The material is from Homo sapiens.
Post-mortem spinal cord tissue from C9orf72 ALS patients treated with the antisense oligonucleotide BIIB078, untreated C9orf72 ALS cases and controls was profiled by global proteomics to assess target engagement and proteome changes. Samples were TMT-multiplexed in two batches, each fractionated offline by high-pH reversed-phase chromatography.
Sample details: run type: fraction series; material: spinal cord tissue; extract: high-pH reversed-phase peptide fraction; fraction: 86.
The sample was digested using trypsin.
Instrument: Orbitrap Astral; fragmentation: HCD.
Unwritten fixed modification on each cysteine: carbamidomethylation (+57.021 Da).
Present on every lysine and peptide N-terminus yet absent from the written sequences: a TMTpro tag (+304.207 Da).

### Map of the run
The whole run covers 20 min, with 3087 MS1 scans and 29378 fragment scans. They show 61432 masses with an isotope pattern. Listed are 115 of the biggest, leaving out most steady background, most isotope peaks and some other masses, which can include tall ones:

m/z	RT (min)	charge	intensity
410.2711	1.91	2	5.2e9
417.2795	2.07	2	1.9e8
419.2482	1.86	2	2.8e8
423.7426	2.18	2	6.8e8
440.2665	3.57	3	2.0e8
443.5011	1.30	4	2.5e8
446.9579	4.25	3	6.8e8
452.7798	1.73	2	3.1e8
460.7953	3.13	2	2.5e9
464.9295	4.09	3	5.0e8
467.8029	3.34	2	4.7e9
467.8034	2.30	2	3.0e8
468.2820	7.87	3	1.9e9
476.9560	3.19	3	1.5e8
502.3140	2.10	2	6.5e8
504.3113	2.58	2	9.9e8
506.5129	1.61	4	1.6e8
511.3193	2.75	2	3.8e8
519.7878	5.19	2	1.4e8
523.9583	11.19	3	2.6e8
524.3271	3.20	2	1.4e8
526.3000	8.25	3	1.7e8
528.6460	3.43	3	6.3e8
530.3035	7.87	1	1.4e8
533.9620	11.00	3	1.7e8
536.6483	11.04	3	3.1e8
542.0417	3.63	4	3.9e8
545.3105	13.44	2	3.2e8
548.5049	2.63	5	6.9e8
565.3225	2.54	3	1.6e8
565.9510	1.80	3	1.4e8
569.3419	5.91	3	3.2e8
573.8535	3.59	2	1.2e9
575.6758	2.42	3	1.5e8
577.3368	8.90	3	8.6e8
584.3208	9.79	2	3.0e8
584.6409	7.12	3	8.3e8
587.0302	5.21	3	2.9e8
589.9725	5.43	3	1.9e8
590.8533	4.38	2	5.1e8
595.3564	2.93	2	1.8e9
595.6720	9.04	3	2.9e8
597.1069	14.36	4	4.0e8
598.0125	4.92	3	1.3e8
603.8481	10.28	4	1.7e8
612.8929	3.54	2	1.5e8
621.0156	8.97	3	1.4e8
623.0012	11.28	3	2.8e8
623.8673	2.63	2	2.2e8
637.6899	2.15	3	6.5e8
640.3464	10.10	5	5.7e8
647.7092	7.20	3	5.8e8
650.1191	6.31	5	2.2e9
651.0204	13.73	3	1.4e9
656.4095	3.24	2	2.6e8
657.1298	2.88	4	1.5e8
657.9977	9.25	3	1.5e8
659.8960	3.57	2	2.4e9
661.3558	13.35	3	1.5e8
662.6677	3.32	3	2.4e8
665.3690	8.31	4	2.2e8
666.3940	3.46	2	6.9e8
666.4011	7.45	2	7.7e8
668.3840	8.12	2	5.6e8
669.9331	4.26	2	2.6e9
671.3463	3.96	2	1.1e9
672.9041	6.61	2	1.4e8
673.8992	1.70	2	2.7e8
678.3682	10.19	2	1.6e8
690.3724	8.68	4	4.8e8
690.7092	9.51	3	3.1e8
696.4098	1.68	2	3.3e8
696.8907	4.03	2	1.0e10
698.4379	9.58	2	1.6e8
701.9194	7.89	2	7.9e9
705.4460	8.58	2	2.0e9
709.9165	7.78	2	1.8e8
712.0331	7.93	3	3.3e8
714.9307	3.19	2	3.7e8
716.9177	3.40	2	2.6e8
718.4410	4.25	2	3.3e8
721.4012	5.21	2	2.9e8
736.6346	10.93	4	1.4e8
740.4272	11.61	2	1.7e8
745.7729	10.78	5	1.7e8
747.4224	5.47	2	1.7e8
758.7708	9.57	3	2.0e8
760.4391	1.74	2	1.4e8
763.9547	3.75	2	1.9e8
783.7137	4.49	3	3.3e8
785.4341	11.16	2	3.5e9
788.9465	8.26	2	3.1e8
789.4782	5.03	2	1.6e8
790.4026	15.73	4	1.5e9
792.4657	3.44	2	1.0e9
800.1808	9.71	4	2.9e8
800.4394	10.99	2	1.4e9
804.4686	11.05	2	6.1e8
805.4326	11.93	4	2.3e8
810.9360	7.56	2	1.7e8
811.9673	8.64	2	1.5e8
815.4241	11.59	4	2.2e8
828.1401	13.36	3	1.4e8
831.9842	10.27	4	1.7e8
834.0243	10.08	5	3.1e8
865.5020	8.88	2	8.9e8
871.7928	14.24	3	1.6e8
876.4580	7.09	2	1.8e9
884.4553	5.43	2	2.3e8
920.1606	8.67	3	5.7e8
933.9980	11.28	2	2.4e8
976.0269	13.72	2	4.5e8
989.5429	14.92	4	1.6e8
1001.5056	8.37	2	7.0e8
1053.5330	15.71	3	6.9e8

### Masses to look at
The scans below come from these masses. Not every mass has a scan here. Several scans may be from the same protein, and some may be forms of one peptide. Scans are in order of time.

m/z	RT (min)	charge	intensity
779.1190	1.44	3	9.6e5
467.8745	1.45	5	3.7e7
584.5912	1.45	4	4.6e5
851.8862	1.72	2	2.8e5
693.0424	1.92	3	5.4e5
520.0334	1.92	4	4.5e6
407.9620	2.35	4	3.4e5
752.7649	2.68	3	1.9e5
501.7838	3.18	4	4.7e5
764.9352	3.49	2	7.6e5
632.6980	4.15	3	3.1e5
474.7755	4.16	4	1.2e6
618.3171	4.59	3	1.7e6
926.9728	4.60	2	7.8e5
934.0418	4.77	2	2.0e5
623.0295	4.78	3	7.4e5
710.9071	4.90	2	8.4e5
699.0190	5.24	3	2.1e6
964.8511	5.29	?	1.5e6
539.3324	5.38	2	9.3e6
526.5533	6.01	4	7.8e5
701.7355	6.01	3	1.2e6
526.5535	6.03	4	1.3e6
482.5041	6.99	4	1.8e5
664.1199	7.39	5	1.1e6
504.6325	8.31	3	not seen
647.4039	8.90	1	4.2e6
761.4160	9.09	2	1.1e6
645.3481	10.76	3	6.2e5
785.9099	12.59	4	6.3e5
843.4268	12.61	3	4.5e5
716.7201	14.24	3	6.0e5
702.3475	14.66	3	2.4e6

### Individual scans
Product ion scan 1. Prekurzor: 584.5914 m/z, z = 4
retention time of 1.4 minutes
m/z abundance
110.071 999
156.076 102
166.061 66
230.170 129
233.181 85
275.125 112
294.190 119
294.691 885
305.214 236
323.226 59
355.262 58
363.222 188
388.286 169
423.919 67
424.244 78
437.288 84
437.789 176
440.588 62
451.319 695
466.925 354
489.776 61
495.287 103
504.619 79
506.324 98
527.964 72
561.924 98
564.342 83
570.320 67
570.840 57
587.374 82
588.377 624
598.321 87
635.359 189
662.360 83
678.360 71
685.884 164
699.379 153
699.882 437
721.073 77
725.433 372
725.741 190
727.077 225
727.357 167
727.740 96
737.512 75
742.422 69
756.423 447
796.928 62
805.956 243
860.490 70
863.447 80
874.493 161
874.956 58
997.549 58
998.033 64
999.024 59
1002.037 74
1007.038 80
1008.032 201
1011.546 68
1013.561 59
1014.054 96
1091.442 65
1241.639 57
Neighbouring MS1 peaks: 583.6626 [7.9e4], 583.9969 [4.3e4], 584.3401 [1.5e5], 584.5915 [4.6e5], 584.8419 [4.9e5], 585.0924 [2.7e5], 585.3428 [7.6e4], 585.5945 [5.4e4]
Peptide candidates:
* KHHEEEIVHHK: 99%
Source protein: ATPase inhibitor, mitochondrial (ATP5IF1, Q9UII2)
Identified fragments: 110.071 [imm H] | 275.125 [internal-HH] | 294.691 [y2++] | 305.214 [whole tag] | 363.222 [y3++] | 437.789 [b2++] | 451.319 [y1] | 466.925 [b6+++] | 504.619 [b7+++] | 506.324 [b3++] | 570.840 [b4++] | 588.377 [y2] | 635.359 [b5++] | 699.882 [b6++] | 725.433 [y3] | 737.512 [b1] | 756.423 [b7++] | 805.956 [b8++] | 874.493 [b9++]

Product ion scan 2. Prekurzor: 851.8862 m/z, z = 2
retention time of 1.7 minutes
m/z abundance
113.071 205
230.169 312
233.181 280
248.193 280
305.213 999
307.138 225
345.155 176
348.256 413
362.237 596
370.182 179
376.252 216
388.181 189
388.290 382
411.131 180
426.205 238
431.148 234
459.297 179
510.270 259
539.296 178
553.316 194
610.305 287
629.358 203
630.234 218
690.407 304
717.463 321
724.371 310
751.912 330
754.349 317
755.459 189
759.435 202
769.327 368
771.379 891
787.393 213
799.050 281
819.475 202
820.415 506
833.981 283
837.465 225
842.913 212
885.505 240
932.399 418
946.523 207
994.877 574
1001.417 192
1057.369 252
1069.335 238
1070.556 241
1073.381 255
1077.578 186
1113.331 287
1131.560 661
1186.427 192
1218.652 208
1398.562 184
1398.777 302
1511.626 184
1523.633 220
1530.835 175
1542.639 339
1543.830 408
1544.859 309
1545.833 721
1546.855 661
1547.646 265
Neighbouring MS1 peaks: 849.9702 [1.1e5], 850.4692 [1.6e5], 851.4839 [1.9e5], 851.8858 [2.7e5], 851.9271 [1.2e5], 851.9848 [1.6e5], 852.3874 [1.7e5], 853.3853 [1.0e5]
Peptide candidates:
* GCSCYCCK: 90%
Source protein: Queuine tRNA-ribosyltransferase accessory subunit 2 (QTRT2, Q9H974)
Identified fragments: 305.213 [whole tag] | 362.237 [b1] | 754.349 [y3-NH3] | 769.327 [b4] | 771.379 [y3] | 932.399 [b5]

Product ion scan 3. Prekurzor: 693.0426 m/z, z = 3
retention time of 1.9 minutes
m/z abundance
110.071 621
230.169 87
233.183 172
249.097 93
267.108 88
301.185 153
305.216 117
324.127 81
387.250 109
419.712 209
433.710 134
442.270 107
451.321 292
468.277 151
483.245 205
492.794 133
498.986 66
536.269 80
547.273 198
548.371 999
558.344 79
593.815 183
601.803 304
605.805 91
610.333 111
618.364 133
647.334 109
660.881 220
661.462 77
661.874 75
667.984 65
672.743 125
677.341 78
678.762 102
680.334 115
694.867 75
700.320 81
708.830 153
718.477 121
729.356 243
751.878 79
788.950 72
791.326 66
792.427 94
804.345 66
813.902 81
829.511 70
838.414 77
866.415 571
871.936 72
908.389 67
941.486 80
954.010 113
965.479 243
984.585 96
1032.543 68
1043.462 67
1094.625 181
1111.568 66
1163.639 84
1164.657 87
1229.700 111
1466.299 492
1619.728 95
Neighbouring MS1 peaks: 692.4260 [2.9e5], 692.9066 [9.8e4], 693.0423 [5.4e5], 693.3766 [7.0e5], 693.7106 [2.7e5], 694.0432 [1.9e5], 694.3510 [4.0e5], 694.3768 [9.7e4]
Peptide candidates:
* YTCHVQHEGLPK: 99%
Source protein: HLA class I histocompatibility antigen, A alpha chain (HLA-A, P04439) (or a close relative)
Identified fragments: 110.071 [imm H] | 249.097 [internal-HE-H2O] | 267.108 [internal-HE] | 305.216 [whole tag] | 324.127 [internal-HEG] | 433.710 [b4++] | 451.321 [y1] | 468.277 [b1] | 483.245 [b5++] | 492.794 [y6++] | 547.273 [b6++] | 548.371 [y2] | 661.462 [y3] | 680.334 [b8++] | 700.320 [b9-NH3++] | 708.830 [b9++] | 718.477 [y4] | 729.356 [b3] | 813.902 [b11++] | 829.511 [y5-H2O] | 838.414 [a4] | 866.415 [b4] | 965.479 [b5] | 984.585 [y6] | 1094.625 [y7-H2O]

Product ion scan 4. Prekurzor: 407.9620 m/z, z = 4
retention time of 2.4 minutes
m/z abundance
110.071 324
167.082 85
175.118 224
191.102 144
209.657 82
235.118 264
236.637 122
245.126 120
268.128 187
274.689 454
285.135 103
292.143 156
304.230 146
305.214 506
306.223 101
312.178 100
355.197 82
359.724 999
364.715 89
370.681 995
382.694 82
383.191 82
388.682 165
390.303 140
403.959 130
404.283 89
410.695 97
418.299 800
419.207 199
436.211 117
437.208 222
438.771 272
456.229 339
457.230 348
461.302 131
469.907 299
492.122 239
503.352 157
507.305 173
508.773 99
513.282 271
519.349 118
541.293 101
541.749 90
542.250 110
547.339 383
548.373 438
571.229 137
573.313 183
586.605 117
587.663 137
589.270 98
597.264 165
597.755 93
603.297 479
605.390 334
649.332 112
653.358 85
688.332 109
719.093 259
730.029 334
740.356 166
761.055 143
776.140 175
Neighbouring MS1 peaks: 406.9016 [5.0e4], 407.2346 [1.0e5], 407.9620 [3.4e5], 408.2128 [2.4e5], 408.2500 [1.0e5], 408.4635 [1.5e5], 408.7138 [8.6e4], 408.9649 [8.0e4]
Peptide candidates:
* LEMNPHFGSHR: 99%
Source protein: ATP-dependent RNA helicase A (DHX9, Q08211)
Identified fragments: 110.071 [imm H] | 175.118 [y1] | 191.102 [y3-H2O++] | 305.214 [whole tag] | 312.178 [y2] | 370.681 [y6++] | 390.303 [a1] | 410.695 [y7-NH3++] | 418.299 [b1] | 419.207 [y7++] | 456.229 [y4] | 519.349 [a2] | 541.749 [y9++] | 542.250 [y9++ isotope] | 547.339 [b2] | 597.264 [y10-H2O++] | 597.755 [y10-NH3++] | 603.297 [y5] | 740.356 [y6]

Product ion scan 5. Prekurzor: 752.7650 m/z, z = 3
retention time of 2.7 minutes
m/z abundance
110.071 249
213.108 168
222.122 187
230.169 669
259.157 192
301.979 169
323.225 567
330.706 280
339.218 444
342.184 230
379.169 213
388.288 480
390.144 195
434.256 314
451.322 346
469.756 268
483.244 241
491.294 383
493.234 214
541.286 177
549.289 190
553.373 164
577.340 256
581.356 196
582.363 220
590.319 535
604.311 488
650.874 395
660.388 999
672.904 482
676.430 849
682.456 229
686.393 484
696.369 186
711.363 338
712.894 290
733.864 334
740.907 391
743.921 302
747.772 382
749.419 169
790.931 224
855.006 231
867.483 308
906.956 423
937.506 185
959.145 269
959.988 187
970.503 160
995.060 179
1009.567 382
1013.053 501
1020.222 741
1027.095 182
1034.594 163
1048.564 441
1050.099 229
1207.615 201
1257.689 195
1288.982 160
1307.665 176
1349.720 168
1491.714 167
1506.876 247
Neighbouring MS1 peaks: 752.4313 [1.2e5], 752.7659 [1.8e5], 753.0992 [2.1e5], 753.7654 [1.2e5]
Peptide candidates:
* EDKPIQCTPQK: 99%
Source protein: Terminal uridylyltransferase 7 (TUT7, Q5VYS8)
Identified fragments: 434.256 [b1] | 451.322 [y1] | 491.294 [b3++] | 660.388 [b6++] | 676.430 [y3] | 790.931 [b8++] | 937.506 [y5] | 1257.689 [y8-H2O]

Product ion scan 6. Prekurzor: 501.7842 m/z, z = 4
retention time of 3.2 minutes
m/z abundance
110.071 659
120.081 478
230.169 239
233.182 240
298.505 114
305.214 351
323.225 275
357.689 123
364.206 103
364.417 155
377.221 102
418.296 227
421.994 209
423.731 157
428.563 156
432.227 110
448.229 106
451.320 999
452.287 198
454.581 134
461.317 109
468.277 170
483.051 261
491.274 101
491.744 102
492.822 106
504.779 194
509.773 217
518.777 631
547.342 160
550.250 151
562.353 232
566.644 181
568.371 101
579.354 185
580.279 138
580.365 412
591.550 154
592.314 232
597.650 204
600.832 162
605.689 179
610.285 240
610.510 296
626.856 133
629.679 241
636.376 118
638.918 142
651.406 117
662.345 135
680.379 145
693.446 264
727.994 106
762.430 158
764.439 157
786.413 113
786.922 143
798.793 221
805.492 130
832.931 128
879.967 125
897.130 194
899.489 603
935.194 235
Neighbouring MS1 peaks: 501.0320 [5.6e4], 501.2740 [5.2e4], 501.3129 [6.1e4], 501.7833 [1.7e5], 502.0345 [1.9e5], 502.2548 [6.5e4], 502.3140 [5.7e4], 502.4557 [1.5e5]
Peptide candidates:
* LESQHHFQIEK: 99%
Source protein: Threonine synthase-like 1 (THNSL1, Q8IYQ7)
Identified fragments: 110.071 [imm H] | 120.081 [imm F] | 305.214 [whole tag] | 418.296 [b1] | 451.320 [y1] | 509.773 [b6-H2O++] | 518.777 [b6++] | 547.342 [b2] | 550.250 [internal-QHHF] | 562.353 [y2-H2O] | 580.365 [y2] | 592.314 [b7++] | 693.446 [y3] | 762.430 [b4] | 899.489 [b5]

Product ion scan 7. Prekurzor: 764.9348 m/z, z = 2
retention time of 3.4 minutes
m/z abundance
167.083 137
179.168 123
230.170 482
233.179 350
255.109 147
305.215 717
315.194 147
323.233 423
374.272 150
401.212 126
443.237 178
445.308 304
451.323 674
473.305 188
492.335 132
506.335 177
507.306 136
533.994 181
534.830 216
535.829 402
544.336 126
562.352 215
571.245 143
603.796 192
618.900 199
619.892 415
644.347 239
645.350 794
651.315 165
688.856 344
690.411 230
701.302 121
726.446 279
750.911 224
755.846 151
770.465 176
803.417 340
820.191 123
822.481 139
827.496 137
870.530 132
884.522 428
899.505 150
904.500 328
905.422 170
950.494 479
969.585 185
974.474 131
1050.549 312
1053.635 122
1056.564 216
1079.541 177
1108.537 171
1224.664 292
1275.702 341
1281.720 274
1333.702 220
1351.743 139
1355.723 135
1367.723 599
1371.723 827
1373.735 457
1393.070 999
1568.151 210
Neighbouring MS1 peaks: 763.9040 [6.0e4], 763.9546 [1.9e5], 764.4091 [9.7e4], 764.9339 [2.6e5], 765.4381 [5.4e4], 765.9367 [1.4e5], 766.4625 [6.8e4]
Peptide candidates:
* PAGDGTFQK: 99%
Source protein: HLA class I histocompatibility antigen, A alpha chain (HLA-A, P04439) (or a close relative)
Identified fragments: 305.215 [whole tag] | 374.272 [a1] | 445.308 [a2] | 451.323 [y1] | 473.305 [b2] | 562.352 [y2-NH3] | 645.350 [b4] | 726.446 [y3] | 803.417 [b6] | 827.496 [y4] | 884.522 [y5] | 950.494 [b7] | 1056.564 [y7]

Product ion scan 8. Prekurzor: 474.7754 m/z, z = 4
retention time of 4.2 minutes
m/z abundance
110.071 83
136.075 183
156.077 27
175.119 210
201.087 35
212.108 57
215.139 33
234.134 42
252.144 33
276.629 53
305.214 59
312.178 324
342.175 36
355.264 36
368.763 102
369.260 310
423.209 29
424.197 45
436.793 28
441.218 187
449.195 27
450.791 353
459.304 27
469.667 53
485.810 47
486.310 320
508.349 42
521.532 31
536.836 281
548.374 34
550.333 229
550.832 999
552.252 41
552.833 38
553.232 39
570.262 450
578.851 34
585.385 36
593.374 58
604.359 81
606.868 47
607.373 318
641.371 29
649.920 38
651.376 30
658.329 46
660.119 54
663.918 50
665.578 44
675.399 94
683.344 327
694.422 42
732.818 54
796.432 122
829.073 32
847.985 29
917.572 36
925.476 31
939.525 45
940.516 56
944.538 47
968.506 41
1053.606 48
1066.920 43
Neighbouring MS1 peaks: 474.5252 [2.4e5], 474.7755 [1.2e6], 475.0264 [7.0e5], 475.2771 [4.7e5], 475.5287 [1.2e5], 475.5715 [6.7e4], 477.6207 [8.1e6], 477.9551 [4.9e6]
Peptide candidates:
* KYAELLEEHR: 99%
Source protein: Alpha-taxilin (TXLNA, P40222)
Identified fragments: 110.071 [imm H] | 136.075 [imm Y] | 175.119 [y1] | 201.087 [internal-AE] | 212.108 [y3-H2O++] | 276.629 [y4-H2O++] | 305.214 [whole tag] | 312.178 [y2] | 342.175 [y5++] | 369.260 [b1++] | 423.209 [y3-H2O] | 424.197 [y3-NH3] | 441.218 [y3] | 450.791 [b2++] | 486.310 [b3++] | 550.832 [b4++] | 552.252 [y4-H2O] | 553.232 [y4-NH3] | 570.262 [y4] | 607.373 [b5++] | 663.918 [b6++] | 683.344 [y5] | 796.432 [y6] | 925.476 [y7]

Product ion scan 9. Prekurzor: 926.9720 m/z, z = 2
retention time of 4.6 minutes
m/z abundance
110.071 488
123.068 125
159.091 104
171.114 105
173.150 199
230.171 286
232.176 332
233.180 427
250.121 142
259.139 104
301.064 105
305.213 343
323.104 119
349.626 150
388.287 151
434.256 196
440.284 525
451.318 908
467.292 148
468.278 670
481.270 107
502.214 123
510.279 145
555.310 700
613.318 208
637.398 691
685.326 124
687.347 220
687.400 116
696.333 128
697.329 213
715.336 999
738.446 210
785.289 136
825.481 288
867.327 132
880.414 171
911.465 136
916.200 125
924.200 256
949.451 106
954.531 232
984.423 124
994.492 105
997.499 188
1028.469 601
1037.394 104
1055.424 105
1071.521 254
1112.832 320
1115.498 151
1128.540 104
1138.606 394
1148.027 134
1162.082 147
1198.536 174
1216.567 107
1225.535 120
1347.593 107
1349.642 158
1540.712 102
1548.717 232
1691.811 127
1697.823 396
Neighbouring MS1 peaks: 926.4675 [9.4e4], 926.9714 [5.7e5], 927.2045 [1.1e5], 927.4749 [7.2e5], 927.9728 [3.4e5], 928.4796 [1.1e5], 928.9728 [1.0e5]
Peptide candidates:
* YSCPSESTWK: 99%
Source protein: Protein MON2 homolog (MON2, Q7Z3U7)
Identified fragments: 159.091 [imm W] | 305.213 [whole tag] | 440.284 [a1] | 451.318 [y1] | 468.278 [b1] | 502.214 [internal-PSEST] | 555.310 [b2] | 637.398 [y2] | 687.347 [a3] | 697.329 [b3-H2O] | 715.336 [b3] | 738.446 [y3] | 825.481 [y4] | 954.531 [y5] | 1028.469 [b6] | 1115.498 [b7] | 1138.606 [y7] | 1198.536 [b8-H2O]

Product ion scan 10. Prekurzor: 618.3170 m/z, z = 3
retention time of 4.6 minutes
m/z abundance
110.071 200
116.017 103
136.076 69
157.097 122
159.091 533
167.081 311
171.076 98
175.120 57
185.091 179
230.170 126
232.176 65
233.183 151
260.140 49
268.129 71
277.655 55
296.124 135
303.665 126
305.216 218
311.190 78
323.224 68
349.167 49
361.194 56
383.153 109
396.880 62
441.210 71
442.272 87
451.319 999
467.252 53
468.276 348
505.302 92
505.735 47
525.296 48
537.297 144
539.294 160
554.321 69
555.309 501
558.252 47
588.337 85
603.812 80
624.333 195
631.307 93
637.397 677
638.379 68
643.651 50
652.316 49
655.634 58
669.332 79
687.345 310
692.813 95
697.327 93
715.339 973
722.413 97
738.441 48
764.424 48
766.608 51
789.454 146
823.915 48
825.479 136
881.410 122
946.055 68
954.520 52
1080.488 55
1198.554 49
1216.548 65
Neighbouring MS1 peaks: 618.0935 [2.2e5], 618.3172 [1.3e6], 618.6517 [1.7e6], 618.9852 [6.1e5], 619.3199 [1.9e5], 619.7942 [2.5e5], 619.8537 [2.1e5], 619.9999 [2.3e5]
The same neutral mass as scan 9, at another charge and at about the same time. The peaks in common include scan 9's b1, b2, b3, y1, y2, y3, y4 and y5.
Peptide candidates:
* YSCPSESTWK: 99%
Source protein: Protein MON2 homolog (MON2, Q7Z3U7)
Identified fragments: 136.076 [imm Y] | 157.097 [internal-PS-CO] | 159.091 [imm W] | 167.081 [internal-PS-H2O] | 185.091 [internal-PS] | 305.216 [whole tag] | 451.319 [y1] | 468.276 [b1] | 537.297 [b2-H2O] | 555.309 [b2] | 637.397 [y2] | 687.345 [a3] | 697.327 [b3-H2O] | 715.339 [b3] | 738.441 [y3] | 825.479 [y4] | 881.410 [b5-H2O] | 954.520 [y5] | 1216.548 [b8]

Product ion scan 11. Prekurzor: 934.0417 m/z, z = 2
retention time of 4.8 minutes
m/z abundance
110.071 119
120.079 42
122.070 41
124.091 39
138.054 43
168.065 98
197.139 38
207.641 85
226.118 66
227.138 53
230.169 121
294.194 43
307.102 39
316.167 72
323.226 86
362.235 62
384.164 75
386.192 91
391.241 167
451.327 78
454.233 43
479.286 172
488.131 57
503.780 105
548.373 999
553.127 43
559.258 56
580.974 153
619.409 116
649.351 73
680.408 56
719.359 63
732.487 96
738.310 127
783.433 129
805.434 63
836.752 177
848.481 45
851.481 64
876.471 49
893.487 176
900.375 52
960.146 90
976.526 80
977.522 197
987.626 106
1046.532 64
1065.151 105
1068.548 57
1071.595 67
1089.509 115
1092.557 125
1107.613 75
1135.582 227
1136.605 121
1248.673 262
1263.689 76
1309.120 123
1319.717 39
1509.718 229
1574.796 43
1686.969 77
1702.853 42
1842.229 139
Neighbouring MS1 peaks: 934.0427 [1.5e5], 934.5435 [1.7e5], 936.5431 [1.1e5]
Peptide candidates:
* TGGEVGATSALAPK: 98%
Source protein: Large ribosomal subunit protein uL11 (RPL12, P30050)
Identified fragments: 451.327 [y1] | 548.373 [y2] | 619.409 [y3] | 649.351 [b4] | 732.487 [y4] | 805.434 [b6] | 848.481 [a7] | 876.471 [b7] | 977.522 [b8] | 1046.532 [b9-H2O] | 1135.582 [b10] | 1248.673 [b11] | 1319.717 [b12]

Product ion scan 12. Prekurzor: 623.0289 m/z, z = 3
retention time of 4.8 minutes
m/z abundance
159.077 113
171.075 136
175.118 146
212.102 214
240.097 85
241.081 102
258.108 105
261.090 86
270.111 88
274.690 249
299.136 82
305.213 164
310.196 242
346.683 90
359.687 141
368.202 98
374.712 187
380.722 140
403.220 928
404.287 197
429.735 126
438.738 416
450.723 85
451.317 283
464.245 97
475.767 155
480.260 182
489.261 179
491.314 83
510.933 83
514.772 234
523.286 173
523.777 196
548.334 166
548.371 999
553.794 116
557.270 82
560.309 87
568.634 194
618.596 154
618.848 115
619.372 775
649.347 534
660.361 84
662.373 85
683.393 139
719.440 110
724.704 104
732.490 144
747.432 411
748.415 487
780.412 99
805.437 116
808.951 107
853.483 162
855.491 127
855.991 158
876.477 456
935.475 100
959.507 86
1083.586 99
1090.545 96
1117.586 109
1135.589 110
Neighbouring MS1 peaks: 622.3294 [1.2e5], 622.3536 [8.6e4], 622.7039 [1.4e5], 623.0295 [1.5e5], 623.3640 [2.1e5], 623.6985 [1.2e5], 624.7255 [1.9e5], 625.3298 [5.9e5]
Same neutral mass as scan 11, at another charge and at about the same time. Shared peaks include that scan's b4, b6, b7, b10, y1, y2 and y4.
Peptide candidates:
* TGGEVGATSALAPK: 99%
Source protein: Large ribosomal subunit protein uL11 (RPL12, P30050)
Identified fragments: 274.690 [y2++] | 305.213 [whole tag] | 451.317 [y1] | 548.371 [y2] | 649.347 [b4] | 732.490 [y4] | 748.415 [b5] | 805.437 [b6] | 876.477 [b7] | 959.507 [b8-H2O] | 1117.586 [b10-H2O] | 1135.589 [b10]

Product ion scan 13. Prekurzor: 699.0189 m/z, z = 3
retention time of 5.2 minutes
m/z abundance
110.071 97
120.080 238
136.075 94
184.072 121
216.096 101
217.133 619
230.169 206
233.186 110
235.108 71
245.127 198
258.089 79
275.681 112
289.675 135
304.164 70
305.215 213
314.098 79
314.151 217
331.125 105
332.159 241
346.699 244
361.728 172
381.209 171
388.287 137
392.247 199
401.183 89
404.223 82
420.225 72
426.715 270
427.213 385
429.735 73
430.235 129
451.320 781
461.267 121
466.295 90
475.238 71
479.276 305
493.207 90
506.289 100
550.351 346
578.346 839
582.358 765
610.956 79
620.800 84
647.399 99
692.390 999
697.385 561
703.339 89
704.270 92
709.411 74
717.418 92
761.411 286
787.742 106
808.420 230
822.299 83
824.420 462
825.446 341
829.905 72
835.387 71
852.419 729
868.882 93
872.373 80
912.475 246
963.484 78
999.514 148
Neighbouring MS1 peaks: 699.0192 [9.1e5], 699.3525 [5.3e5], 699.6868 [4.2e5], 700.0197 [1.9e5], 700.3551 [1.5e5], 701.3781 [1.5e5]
Peptide candidates:
* SSVNCPFSSQDMK: 99%
Source protein: ATP-dependent RNA helicase A (DHX9, Q08211)
Identified fragments: 120.080 [imm F] | 216.096 [internal-SQ] | 217.133 [internal-PF-CO] | 235.108 [internal-FS] | 245.127 [internal-PF] | 258.089 [internal-CP] | 305.215 [whole tag] | 314.151 [internal-PFS-H2O] | 331.125 [internal-SQD] | 332.159 [internal-PFS] | 392.247 [b1] | 404.223 [y4-H2O++] | 451.320 [y1] | 461.267 [b2-H2O] | 479.276 [b2] | 550.351 [a3] | 578.346 [b3] | 582.358 [y2] | 692.390 [b4] | 697.385 [y3] | 808.420 [y4-NH3] | 824.420 [a5] | 825.446 [y4] | 835.387 [b5-NH3] | 852.419 [b5] | 912.475 [y5] | 999.514 [y6]

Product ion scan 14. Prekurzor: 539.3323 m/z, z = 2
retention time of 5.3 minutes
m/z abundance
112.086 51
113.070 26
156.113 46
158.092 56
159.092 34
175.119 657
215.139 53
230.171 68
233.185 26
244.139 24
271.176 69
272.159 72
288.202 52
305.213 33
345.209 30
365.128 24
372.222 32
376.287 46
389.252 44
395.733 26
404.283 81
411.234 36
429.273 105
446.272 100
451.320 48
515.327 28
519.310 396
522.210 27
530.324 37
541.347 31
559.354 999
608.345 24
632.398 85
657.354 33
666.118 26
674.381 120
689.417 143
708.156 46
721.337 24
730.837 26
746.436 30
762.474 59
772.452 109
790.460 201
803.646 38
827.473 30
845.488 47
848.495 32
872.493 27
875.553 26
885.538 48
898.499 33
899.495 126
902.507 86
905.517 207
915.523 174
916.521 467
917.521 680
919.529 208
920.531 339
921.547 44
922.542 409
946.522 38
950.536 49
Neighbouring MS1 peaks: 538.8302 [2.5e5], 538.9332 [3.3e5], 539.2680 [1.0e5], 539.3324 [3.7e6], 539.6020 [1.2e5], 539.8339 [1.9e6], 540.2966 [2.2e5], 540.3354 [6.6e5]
Peptide candidates:
* VDLGTLR: 99%
Source protein: HLA class I histocompatibility antigen, A alpha chain (HLA-A, P04439)
Identified fragments: 112.086 [imm R-NH3] | 158.092 [y1-NH3] | 175.119 [y1] | 215.139 [internal-TL] | 271.176 [y2-NH3] | 272.159 [internal-LGT] | 288.202 [y2] | 305.213 [whole tag] | 372.222 [y3-NH3] | 376.287 [a1] | 389.252 [y3] | 404.283 [b1] | 446.272 [y4] | 519.310 [b2] | 530.324 [prec-H2O++] | 541.347 [y5-H2O] | 559.354 [y5] | 632.398 [b3] | 657.354 [y6-NH3] | 674.381 [y6] | 689.417 [b4] | 772.452 [b5-H2O] | 790.460 [b5] | 885.538 [b6-H2O]

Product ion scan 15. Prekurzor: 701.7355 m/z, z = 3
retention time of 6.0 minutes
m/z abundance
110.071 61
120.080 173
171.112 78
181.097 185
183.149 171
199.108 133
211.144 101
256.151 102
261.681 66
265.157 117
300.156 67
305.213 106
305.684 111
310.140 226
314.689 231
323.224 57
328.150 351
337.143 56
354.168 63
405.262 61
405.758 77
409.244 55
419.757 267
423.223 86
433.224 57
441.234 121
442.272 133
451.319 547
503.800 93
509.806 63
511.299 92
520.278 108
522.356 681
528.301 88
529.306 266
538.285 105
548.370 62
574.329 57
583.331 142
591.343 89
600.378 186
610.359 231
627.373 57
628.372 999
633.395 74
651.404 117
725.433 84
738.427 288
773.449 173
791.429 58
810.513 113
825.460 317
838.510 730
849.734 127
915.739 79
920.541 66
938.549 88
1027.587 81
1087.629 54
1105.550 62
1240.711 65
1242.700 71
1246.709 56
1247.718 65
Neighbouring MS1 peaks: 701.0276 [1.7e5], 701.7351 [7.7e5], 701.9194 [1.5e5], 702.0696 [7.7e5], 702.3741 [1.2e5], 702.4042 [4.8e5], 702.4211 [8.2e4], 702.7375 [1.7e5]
Peptide candidates:
* HSVPLPTELSSEAK: 99%
Source protein: MICOS complex subunit MIC27 (APOOL, Q6UXV4)
Identified fragments: 110.071 [imm H] | 171.112 [internal-PT-CO] | 181.097 [internal-PT-H2O] | 183.149 [internal-PL-CO] | 199.108 [internal-PT] | 211.144 [internal-PL] | 256.151 [b2-H2O++] | 261.681 [y2++] | 265.157 [b2++] | 305.213 [whole tag] | 305.684 [b3-H2O++] | 310.140 [internal-PTE-H2O] | 314.689 [b3++] | 328.150 [internal-PTE] | 409.244 [internal-PLPT] | 419.757 [b5++] | 441.234 [internal-LPTE] | 442.272 [b1] | 451.319 [y1] | 509.806 [b7-H2O++] | 511.299 [b2-H2O] | 522.356 [y2] | 529.306 [b2] | 538.285 [internal-PLPTE] | 574.329 [b8-H2O++] | 583.331 [b8++] | 600.378 [a3] | 610.359 [b3-H2O] | 628.372 [b3] | 633.395 [y3-H2O] | 651.404 [y3] | 725.433 [b4] | 738.427 [y4] | 791.429 [b12++] | 810.513 [a5] | 825.460 [y5] | 838.510 [b5] | 920.541 [y6-H2O] | 938.549 [y6]

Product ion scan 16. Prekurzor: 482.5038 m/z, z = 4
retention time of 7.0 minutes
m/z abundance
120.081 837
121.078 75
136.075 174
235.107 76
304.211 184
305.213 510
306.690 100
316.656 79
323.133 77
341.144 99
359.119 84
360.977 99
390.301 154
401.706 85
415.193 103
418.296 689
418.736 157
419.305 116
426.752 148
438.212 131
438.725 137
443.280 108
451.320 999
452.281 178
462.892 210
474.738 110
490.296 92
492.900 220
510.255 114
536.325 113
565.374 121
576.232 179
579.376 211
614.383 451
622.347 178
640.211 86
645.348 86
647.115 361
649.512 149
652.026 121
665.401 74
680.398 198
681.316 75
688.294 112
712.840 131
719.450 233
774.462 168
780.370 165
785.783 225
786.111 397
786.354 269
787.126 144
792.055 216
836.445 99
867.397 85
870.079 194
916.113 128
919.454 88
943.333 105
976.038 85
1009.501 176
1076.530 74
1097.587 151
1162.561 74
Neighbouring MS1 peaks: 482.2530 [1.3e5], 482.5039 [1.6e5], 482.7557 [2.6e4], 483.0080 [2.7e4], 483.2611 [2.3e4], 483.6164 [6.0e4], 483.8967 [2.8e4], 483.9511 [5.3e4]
Peptide candidates:
* LFDDCTQQYK as its M+1 isotope: 98%
Source protein: Serine/threonine-protein phosphatase 2A 56 kDa regulatory subunit delta isoform (PPP2R5D, Q14738)
Identified fragments: 120.081 [imm F] | 136.075 [imm Y] | 305.213 [whole tag] | 390.301 [a1] | 418.296 [b1] | 451.320 [y1] | 565.374 [b2] | 614.383 [y2] | 680.398 [b3] | 681.316 [y8++]

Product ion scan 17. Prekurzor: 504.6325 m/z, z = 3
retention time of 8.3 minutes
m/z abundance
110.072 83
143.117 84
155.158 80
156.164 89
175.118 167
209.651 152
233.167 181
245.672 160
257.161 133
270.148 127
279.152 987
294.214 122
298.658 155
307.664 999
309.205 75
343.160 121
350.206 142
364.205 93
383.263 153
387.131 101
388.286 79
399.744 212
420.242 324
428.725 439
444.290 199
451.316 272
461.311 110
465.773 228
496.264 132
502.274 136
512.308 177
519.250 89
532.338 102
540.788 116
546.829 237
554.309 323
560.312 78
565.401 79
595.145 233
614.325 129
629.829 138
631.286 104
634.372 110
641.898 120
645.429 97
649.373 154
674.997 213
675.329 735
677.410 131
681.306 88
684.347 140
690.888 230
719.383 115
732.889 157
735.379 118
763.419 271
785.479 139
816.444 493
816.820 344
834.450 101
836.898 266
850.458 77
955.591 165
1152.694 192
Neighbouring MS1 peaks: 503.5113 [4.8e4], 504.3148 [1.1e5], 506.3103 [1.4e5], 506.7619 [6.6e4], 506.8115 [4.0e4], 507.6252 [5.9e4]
Peptide candidates:
* DHGLEVLGLVR: 99%
Source protein: Tudor-interacting repair regulator protein (NUDT16L1, Q9BRJ7) (or a close relative)
Identified fragments: 110.072 [imm H] | 175.118 [y1] | 257.161 [y2-NH3] | 270.148 [b2-H2O++] | 279.152 [b2++] | 298.658 [b3-H2O++] | 307.664 [b3++] | 364.205 [b4++] | 383.263 [internal-VLGL] | 420.242 [b1] | 428.725 [b5++] | 444.290 [y4] | 546.829 [y10++] | 554.309 [b8-H2O++] | 614.325 [b3] | 785.479 [y7] | 955.591 [y9]

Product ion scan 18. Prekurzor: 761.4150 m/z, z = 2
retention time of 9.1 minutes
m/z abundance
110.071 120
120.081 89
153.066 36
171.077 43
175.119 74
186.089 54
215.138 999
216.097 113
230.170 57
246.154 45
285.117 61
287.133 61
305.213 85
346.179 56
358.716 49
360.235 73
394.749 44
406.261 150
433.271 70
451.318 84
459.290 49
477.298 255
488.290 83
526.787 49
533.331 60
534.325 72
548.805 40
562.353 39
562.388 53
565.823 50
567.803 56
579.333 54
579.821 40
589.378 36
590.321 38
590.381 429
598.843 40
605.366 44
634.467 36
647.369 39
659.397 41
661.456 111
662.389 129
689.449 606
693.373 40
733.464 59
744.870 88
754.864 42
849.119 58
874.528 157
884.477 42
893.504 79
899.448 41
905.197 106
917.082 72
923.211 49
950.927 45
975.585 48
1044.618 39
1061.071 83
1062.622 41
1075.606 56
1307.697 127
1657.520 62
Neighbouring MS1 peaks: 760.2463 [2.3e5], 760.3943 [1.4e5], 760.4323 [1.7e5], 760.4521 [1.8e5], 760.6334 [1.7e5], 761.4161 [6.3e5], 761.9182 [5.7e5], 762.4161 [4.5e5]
Peptide candidates:
* TALVANTSNMPV: 99%
Source protein: V-type proton ATPase catalytic subunit A (ATP6V1A, P38606)
Identified fragments: 186.089 [internal-AN] | 215.138 [y2] | 216.097 [internal-NT] | 287.133 [internal-ANT] | 305.213 [whole tag] | 346.179 [y3] | 406.261 [b1] | 459.290 [b2-H2O] | 477.298 [b2] | 562.388 [a3] | 590.381 [b3] | 661.456 [a4] | 689.449 [b4] | 874.528 [b6] | 975.585 [b7] | 1062.622 [b8] | 1307.697 [b10]

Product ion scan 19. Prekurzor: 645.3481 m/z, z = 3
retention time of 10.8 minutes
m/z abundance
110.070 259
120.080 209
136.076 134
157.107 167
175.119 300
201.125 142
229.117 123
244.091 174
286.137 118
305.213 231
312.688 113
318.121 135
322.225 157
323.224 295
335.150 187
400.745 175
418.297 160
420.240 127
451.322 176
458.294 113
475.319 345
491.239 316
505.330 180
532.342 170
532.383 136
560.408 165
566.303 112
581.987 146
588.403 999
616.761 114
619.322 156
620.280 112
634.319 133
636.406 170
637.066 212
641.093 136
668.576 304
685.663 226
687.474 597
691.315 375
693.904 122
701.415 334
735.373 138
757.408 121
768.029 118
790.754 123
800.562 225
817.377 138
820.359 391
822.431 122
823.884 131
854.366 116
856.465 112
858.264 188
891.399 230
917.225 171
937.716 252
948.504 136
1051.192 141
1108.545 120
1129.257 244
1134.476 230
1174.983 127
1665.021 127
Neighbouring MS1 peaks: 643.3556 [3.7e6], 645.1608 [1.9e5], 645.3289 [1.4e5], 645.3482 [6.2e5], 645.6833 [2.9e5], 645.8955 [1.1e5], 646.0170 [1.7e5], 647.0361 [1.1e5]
Peptide candidates:
* LGLVLDQAEAEGVCR: 99%
Source protein: Calcyphosin (CAPS, Q13938)
Identified fragments: 157.107 [y1-H2O] | 175.119 [y1] | 286.137 [internal-EGV] | 305.213 [whole tag] | 318.121 [y2-NH3] | 335.150 [y2] | 418.297 [b1] | 475.319 [b2] | 491.239 [y4] | 560.408 [a3] | 588.403 [b3] | 620.280 [y5] | 687.474 [b4] | 691.315 [y6] | 800.562 [b5] | 820.359 [y7] | 891.399 [y8] | 1134.476 [y10]

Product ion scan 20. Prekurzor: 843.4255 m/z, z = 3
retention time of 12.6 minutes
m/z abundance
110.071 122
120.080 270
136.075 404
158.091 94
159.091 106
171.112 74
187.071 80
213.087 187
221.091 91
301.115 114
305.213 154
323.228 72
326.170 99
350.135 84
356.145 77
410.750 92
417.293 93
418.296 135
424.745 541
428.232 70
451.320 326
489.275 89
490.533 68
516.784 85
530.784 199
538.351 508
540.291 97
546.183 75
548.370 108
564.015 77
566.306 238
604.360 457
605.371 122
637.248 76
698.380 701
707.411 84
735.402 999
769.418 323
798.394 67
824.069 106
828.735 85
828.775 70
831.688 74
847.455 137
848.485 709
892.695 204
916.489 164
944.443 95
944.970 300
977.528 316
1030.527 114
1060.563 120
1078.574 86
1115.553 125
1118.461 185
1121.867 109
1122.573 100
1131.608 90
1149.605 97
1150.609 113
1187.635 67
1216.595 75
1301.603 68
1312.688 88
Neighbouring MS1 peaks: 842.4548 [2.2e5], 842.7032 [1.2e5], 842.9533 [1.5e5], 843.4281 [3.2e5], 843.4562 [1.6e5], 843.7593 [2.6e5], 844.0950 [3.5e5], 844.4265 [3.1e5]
Peptide candidates:
* LGEMIETAYGENFACSK: 99%
Source protein: Threonine synthase-like 1 (THNSL1, Q8IYQ7)
Identified fragments: 120.080 [imm F] | 136.075 [imm Y] | 187.071 [internal-GE] | 221.091 [internal-YG] | 301.115 [internal-GEN] | 305.213 [whole tag] | 350.135 [internal-YGE] | 418.296 [b1] | 451.320 [y1] | 538.351 [y2] | 604.360 [b3] | 698.380 [y3] | 707.411 [a4] | 735.402 [b4] | 769.418 [y4] | 848.485 [b5] | 916.489 [y5] | 977.528 [b6] | 1030.527 [y6] | 1060.563 [b7-H2O] | 1078.574 [b7] | 1131.608 [b8-H2O] | 1149.605 [b8] | 1150.609 [b8 isotope] | 1216.595 [y8]

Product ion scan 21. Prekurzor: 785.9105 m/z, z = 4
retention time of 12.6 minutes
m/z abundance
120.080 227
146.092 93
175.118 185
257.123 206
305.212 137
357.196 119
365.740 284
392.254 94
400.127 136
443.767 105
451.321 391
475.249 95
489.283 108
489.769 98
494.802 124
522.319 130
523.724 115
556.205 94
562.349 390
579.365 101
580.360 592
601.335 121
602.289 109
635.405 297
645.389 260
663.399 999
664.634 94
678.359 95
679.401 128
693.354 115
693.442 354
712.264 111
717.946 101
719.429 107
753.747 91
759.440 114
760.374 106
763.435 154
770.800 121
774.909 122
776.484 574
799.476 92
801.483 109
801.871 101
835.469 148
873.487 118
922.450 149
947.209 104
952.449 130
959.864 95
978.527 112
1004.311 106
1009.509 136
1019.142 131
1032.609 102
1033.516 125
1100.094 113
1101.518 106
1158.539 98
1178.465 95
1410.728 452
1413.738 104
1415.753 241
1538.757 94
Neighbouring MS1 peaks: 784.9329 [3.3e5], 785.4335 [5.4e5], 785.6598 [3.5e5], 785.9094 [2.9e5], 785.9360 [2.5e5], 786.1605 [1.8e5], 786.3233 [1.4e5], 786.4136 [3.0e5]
Peptide candidates:
* SLGTIQQCCDAIDHLCRIIEK as its M+2 isotope: 60%
* SLGTIQQ(deam)CCDAIDHLCRIIEK as its M+1 isotope: 15%
* SLGTIQ(deam)QCCDAIDHLCRIIEK as its M+1 isotope: 15%
Source protein: DNA-dependent protein kinase catalytic subunit (PRKDC, P78527)
Identified fragments (best match): 305.212 [whole tag] | 392.254 [b1] | 451.321 [y1] | 562.349 [b3] | 580.360 [y2] | 635.405 [a4] | 645.389 [b4-H2O] | 663.399 [b4] | 693.442 [y3] | 776.484 [b5] | 952.449 [b14++] | 1032.609 [b7] | 1158.539 [b17-NH3++]

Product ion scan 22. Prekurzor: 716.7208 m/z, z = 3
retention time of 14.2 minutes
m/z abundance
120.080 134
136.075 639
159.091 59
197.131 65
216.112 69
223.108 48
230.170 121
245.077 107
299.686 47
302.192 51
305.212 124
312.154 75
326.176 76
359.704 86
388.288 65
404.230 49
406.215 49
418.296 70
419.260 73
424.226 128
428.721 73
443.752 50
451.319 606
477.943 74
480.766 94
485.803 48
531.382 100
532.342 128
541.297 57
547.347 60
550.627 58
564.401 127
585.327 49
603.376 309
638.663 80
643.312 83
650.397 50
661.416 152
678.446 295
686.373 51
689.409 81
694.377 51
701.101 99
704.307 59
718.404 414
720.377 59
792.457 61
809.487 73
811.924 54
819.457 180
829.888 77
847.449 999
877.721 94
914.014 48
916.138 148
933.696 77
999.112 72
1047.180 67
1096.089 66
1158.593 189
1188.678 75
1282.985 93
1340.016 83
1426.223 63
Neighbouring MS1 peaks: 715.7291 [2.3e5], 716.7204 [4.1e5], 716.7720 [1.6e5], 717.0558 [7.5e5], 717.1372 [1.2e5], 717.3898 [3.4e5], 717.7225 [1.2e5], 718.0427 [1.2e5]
Peptide candidates:
* NLADEIESYMNLK: 99%
Source protein: DENN domain-containing protein 4C (DENND4C, Q5VZ89)
Identified fragments: 136.075 [imm Y] | 245.077 [internal-DE] | 305.212 [whole tag] | 419.260 [b1] | 451.319 [y1] | 532.342 [b2] | 564.401 [y2] | 603.376 [b3] | 661.416 [y3-NH3] | 678.446 [y3] | 718.404 [b4] | 792.457 [y4-NH3] | 809.487 [y4] | 819.457 [a5] | 847.449 [b5] | 1158.593 [b8-H2O]

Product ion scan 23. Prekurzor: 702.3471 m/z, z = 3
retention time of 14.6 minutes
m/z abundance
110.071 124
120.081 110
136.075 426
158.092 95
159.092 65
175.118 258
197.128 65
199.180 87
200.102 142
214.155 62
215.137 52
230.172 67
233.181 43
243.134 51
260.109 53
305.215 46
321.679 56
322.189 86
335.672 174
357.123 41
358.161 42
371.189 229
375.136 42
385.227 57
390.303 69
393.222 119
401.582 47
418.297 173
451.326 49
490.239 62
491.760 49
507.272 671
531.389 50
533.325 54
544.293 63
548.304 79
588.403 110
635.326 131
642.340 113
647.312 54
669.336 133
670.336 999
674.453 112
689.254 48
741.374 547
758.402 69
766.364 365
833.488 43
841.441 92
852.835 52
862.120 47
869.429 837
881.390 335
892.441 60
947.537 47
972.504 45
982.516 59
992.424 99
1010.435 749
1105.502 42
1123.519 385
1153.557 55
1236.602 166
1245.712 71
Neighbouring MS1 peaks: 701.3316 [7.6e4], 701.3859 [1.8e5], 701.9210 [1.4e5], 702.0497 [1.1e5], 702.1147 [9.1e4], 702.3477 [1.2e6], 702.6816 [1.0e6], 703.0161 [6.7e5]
Peptide candidates:
* SDYAQLLEDMQNAFR: 99%
Source protein: V-type proton ATPase catalytic subunit A (ATP6V1A, P38606)
Identified fragments: 120.081 [imm F] | 136.075 [imm Y] | 158.092 [y1-NH3] | 175.118 [y1] | 200.102 [internal-AQ] | 215.137 [internal-LE-CO] | 243.134 [internal-LE] | 305.215 [whole tag] | 322.189 [y2] | 358.161 [internal-LED] | 375.136 [internal-DMQ] | 393.222 [y3] | 490.239 [y4-NH3] | 507.272 [b2] | 635.326 [y5] | 642.340 [a3] | 670.336 [b3] | 741.374 [b4] | 766.364 [y6] | 841.441 [a5] | 869.429 [b5] | 881.390 [y7] | 982.516 [b6] | 992.424 [y8-H2O] | 1010.435 [y8] | 1105.502 [y9-H2O] | 1123.519 [y9] | 1236.602 [y10]

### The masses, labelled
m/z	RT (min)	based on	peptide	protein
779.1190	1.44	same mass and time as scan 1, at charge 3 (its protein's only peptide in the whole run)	KHHEEEIVHHK	ATP5IF1 (rests on one peptide)
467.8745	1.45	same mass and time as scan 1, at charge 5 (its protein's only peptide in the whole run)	KHHEEEIVHHK	ATP5IF1 (rests on one peptide)
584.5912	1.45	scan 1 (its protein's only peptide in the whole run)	KHHEEEIVHHK	ATP5IF1 (rests on one peptide)
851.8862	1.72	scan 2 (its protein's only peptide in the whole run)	GCSCYCCK	QTRT2 (rests on one peptide)
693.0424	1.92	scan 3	YTCHVQHEGLPK	HLA-A (or a close relative)
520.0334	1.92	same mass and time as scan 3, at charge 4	YTCHVQHEGLPK	HLA-A (or a close relative)
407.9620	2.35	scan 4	LEMNPHFGSHR	DHX9
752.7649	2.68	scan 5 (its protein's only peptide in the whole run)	EDKPIQCTPQK	TUT7 (rests on one peptide)
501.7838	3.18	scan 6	LESQHHFQIEK	THNSL1
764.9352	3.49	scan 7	PAGDGTFQK	HLA-A (or a close relative)
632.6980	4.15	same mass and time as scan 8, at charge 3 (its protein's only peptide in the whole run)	KYAELLEEHR	TXLNA (rests on one peptide)
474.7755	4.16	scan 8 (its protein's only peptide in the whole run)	KYAELLEEHR	TXLNA (rests on one peptide)
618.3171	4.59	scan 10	YSCPSESTWK	MON2
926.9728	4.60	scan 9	YSCPSESTWK	MON2
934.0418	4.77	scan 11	TGGEVGATSALAPK	RPL12
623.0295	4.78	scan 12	TGGEVGATSALAPK	RPL12
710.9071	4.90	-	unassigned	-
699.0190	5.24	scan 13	SSVNCPFSSQDMK	DHX9
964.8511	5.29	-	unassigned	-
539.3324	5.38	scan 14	VDLGTLR	HLA-A
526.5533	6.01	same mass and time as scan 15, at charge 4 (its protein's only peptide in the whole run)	HSVPLPTELSSEAK	APOOL (rests on one peptide)
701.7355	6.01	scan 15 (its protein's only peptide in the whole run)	HSVPLPTELSSEAK	APOOL (rests on one peptide)
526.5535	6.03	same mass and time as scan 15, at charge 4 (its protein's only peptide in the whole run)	HSVPLPTELSSEAK	APOOL (rests on one peptide)
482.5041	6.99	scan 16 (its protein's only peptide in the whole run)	LFDDCTQQYK as its M+1 isotope	PPP2R5D (rests on one peptide)
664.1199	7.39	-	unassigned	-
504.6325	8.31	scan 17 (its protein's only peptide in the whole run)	DHGLEVLGLVR	NUDT16L1 (or a close relative) (rests on one peptide)
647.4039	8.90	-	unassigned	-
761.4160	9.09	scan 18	TALVANTSNMPV	ATP6V1A
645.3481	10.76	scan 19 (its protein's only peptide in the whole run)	LGLVLDQAEAEGVCR	CAPS (rests on one peptide)
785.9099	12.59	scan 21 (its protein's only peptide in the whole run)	SLGTIQQCCDAIDHLCRIIEK as its M+2 isotope (uncertain)	PRKDC (rests on one peptide)
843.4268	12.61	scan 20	LGEMIETAYGENFACSK	THNSL1
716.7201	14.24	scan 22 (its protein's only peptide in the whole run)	NLADEIESYMNLK	DENND4C (rests on one peptide)
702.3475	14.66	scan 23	SDYAQLLEDMQNAFR	ATP6V1A

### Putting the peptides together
- Scans 3, 7 and 14: 3 peptides of HLA class I histocompatibility antigen, A alpha chain (HLA-A, P04439). These scans cover residues 100-106, 259-267 and 281-292 of its 365 residues. 2 of the peptides could also come from a close relative.
- Scans 4 and 13: 2 peptides of ATP-dependent RNA helicase A (DHX9, Q08211). These scans cover residues 670-680 and 1025-1037 of its 1270 residues.
- Scans 6 and 20: 2 peptides of Threonine synthase-like 1 (THNSL1, Q8IYQ7). These scans cover residues 310-326 and 594-604 of its 743 residues.
- Scans 18 and 23: 2 peptides of V-type proton ATPase catalytic subunit A (ATP6V1A, P38606). These scans cover residues 309-320 and 599-613 of its 617 residues.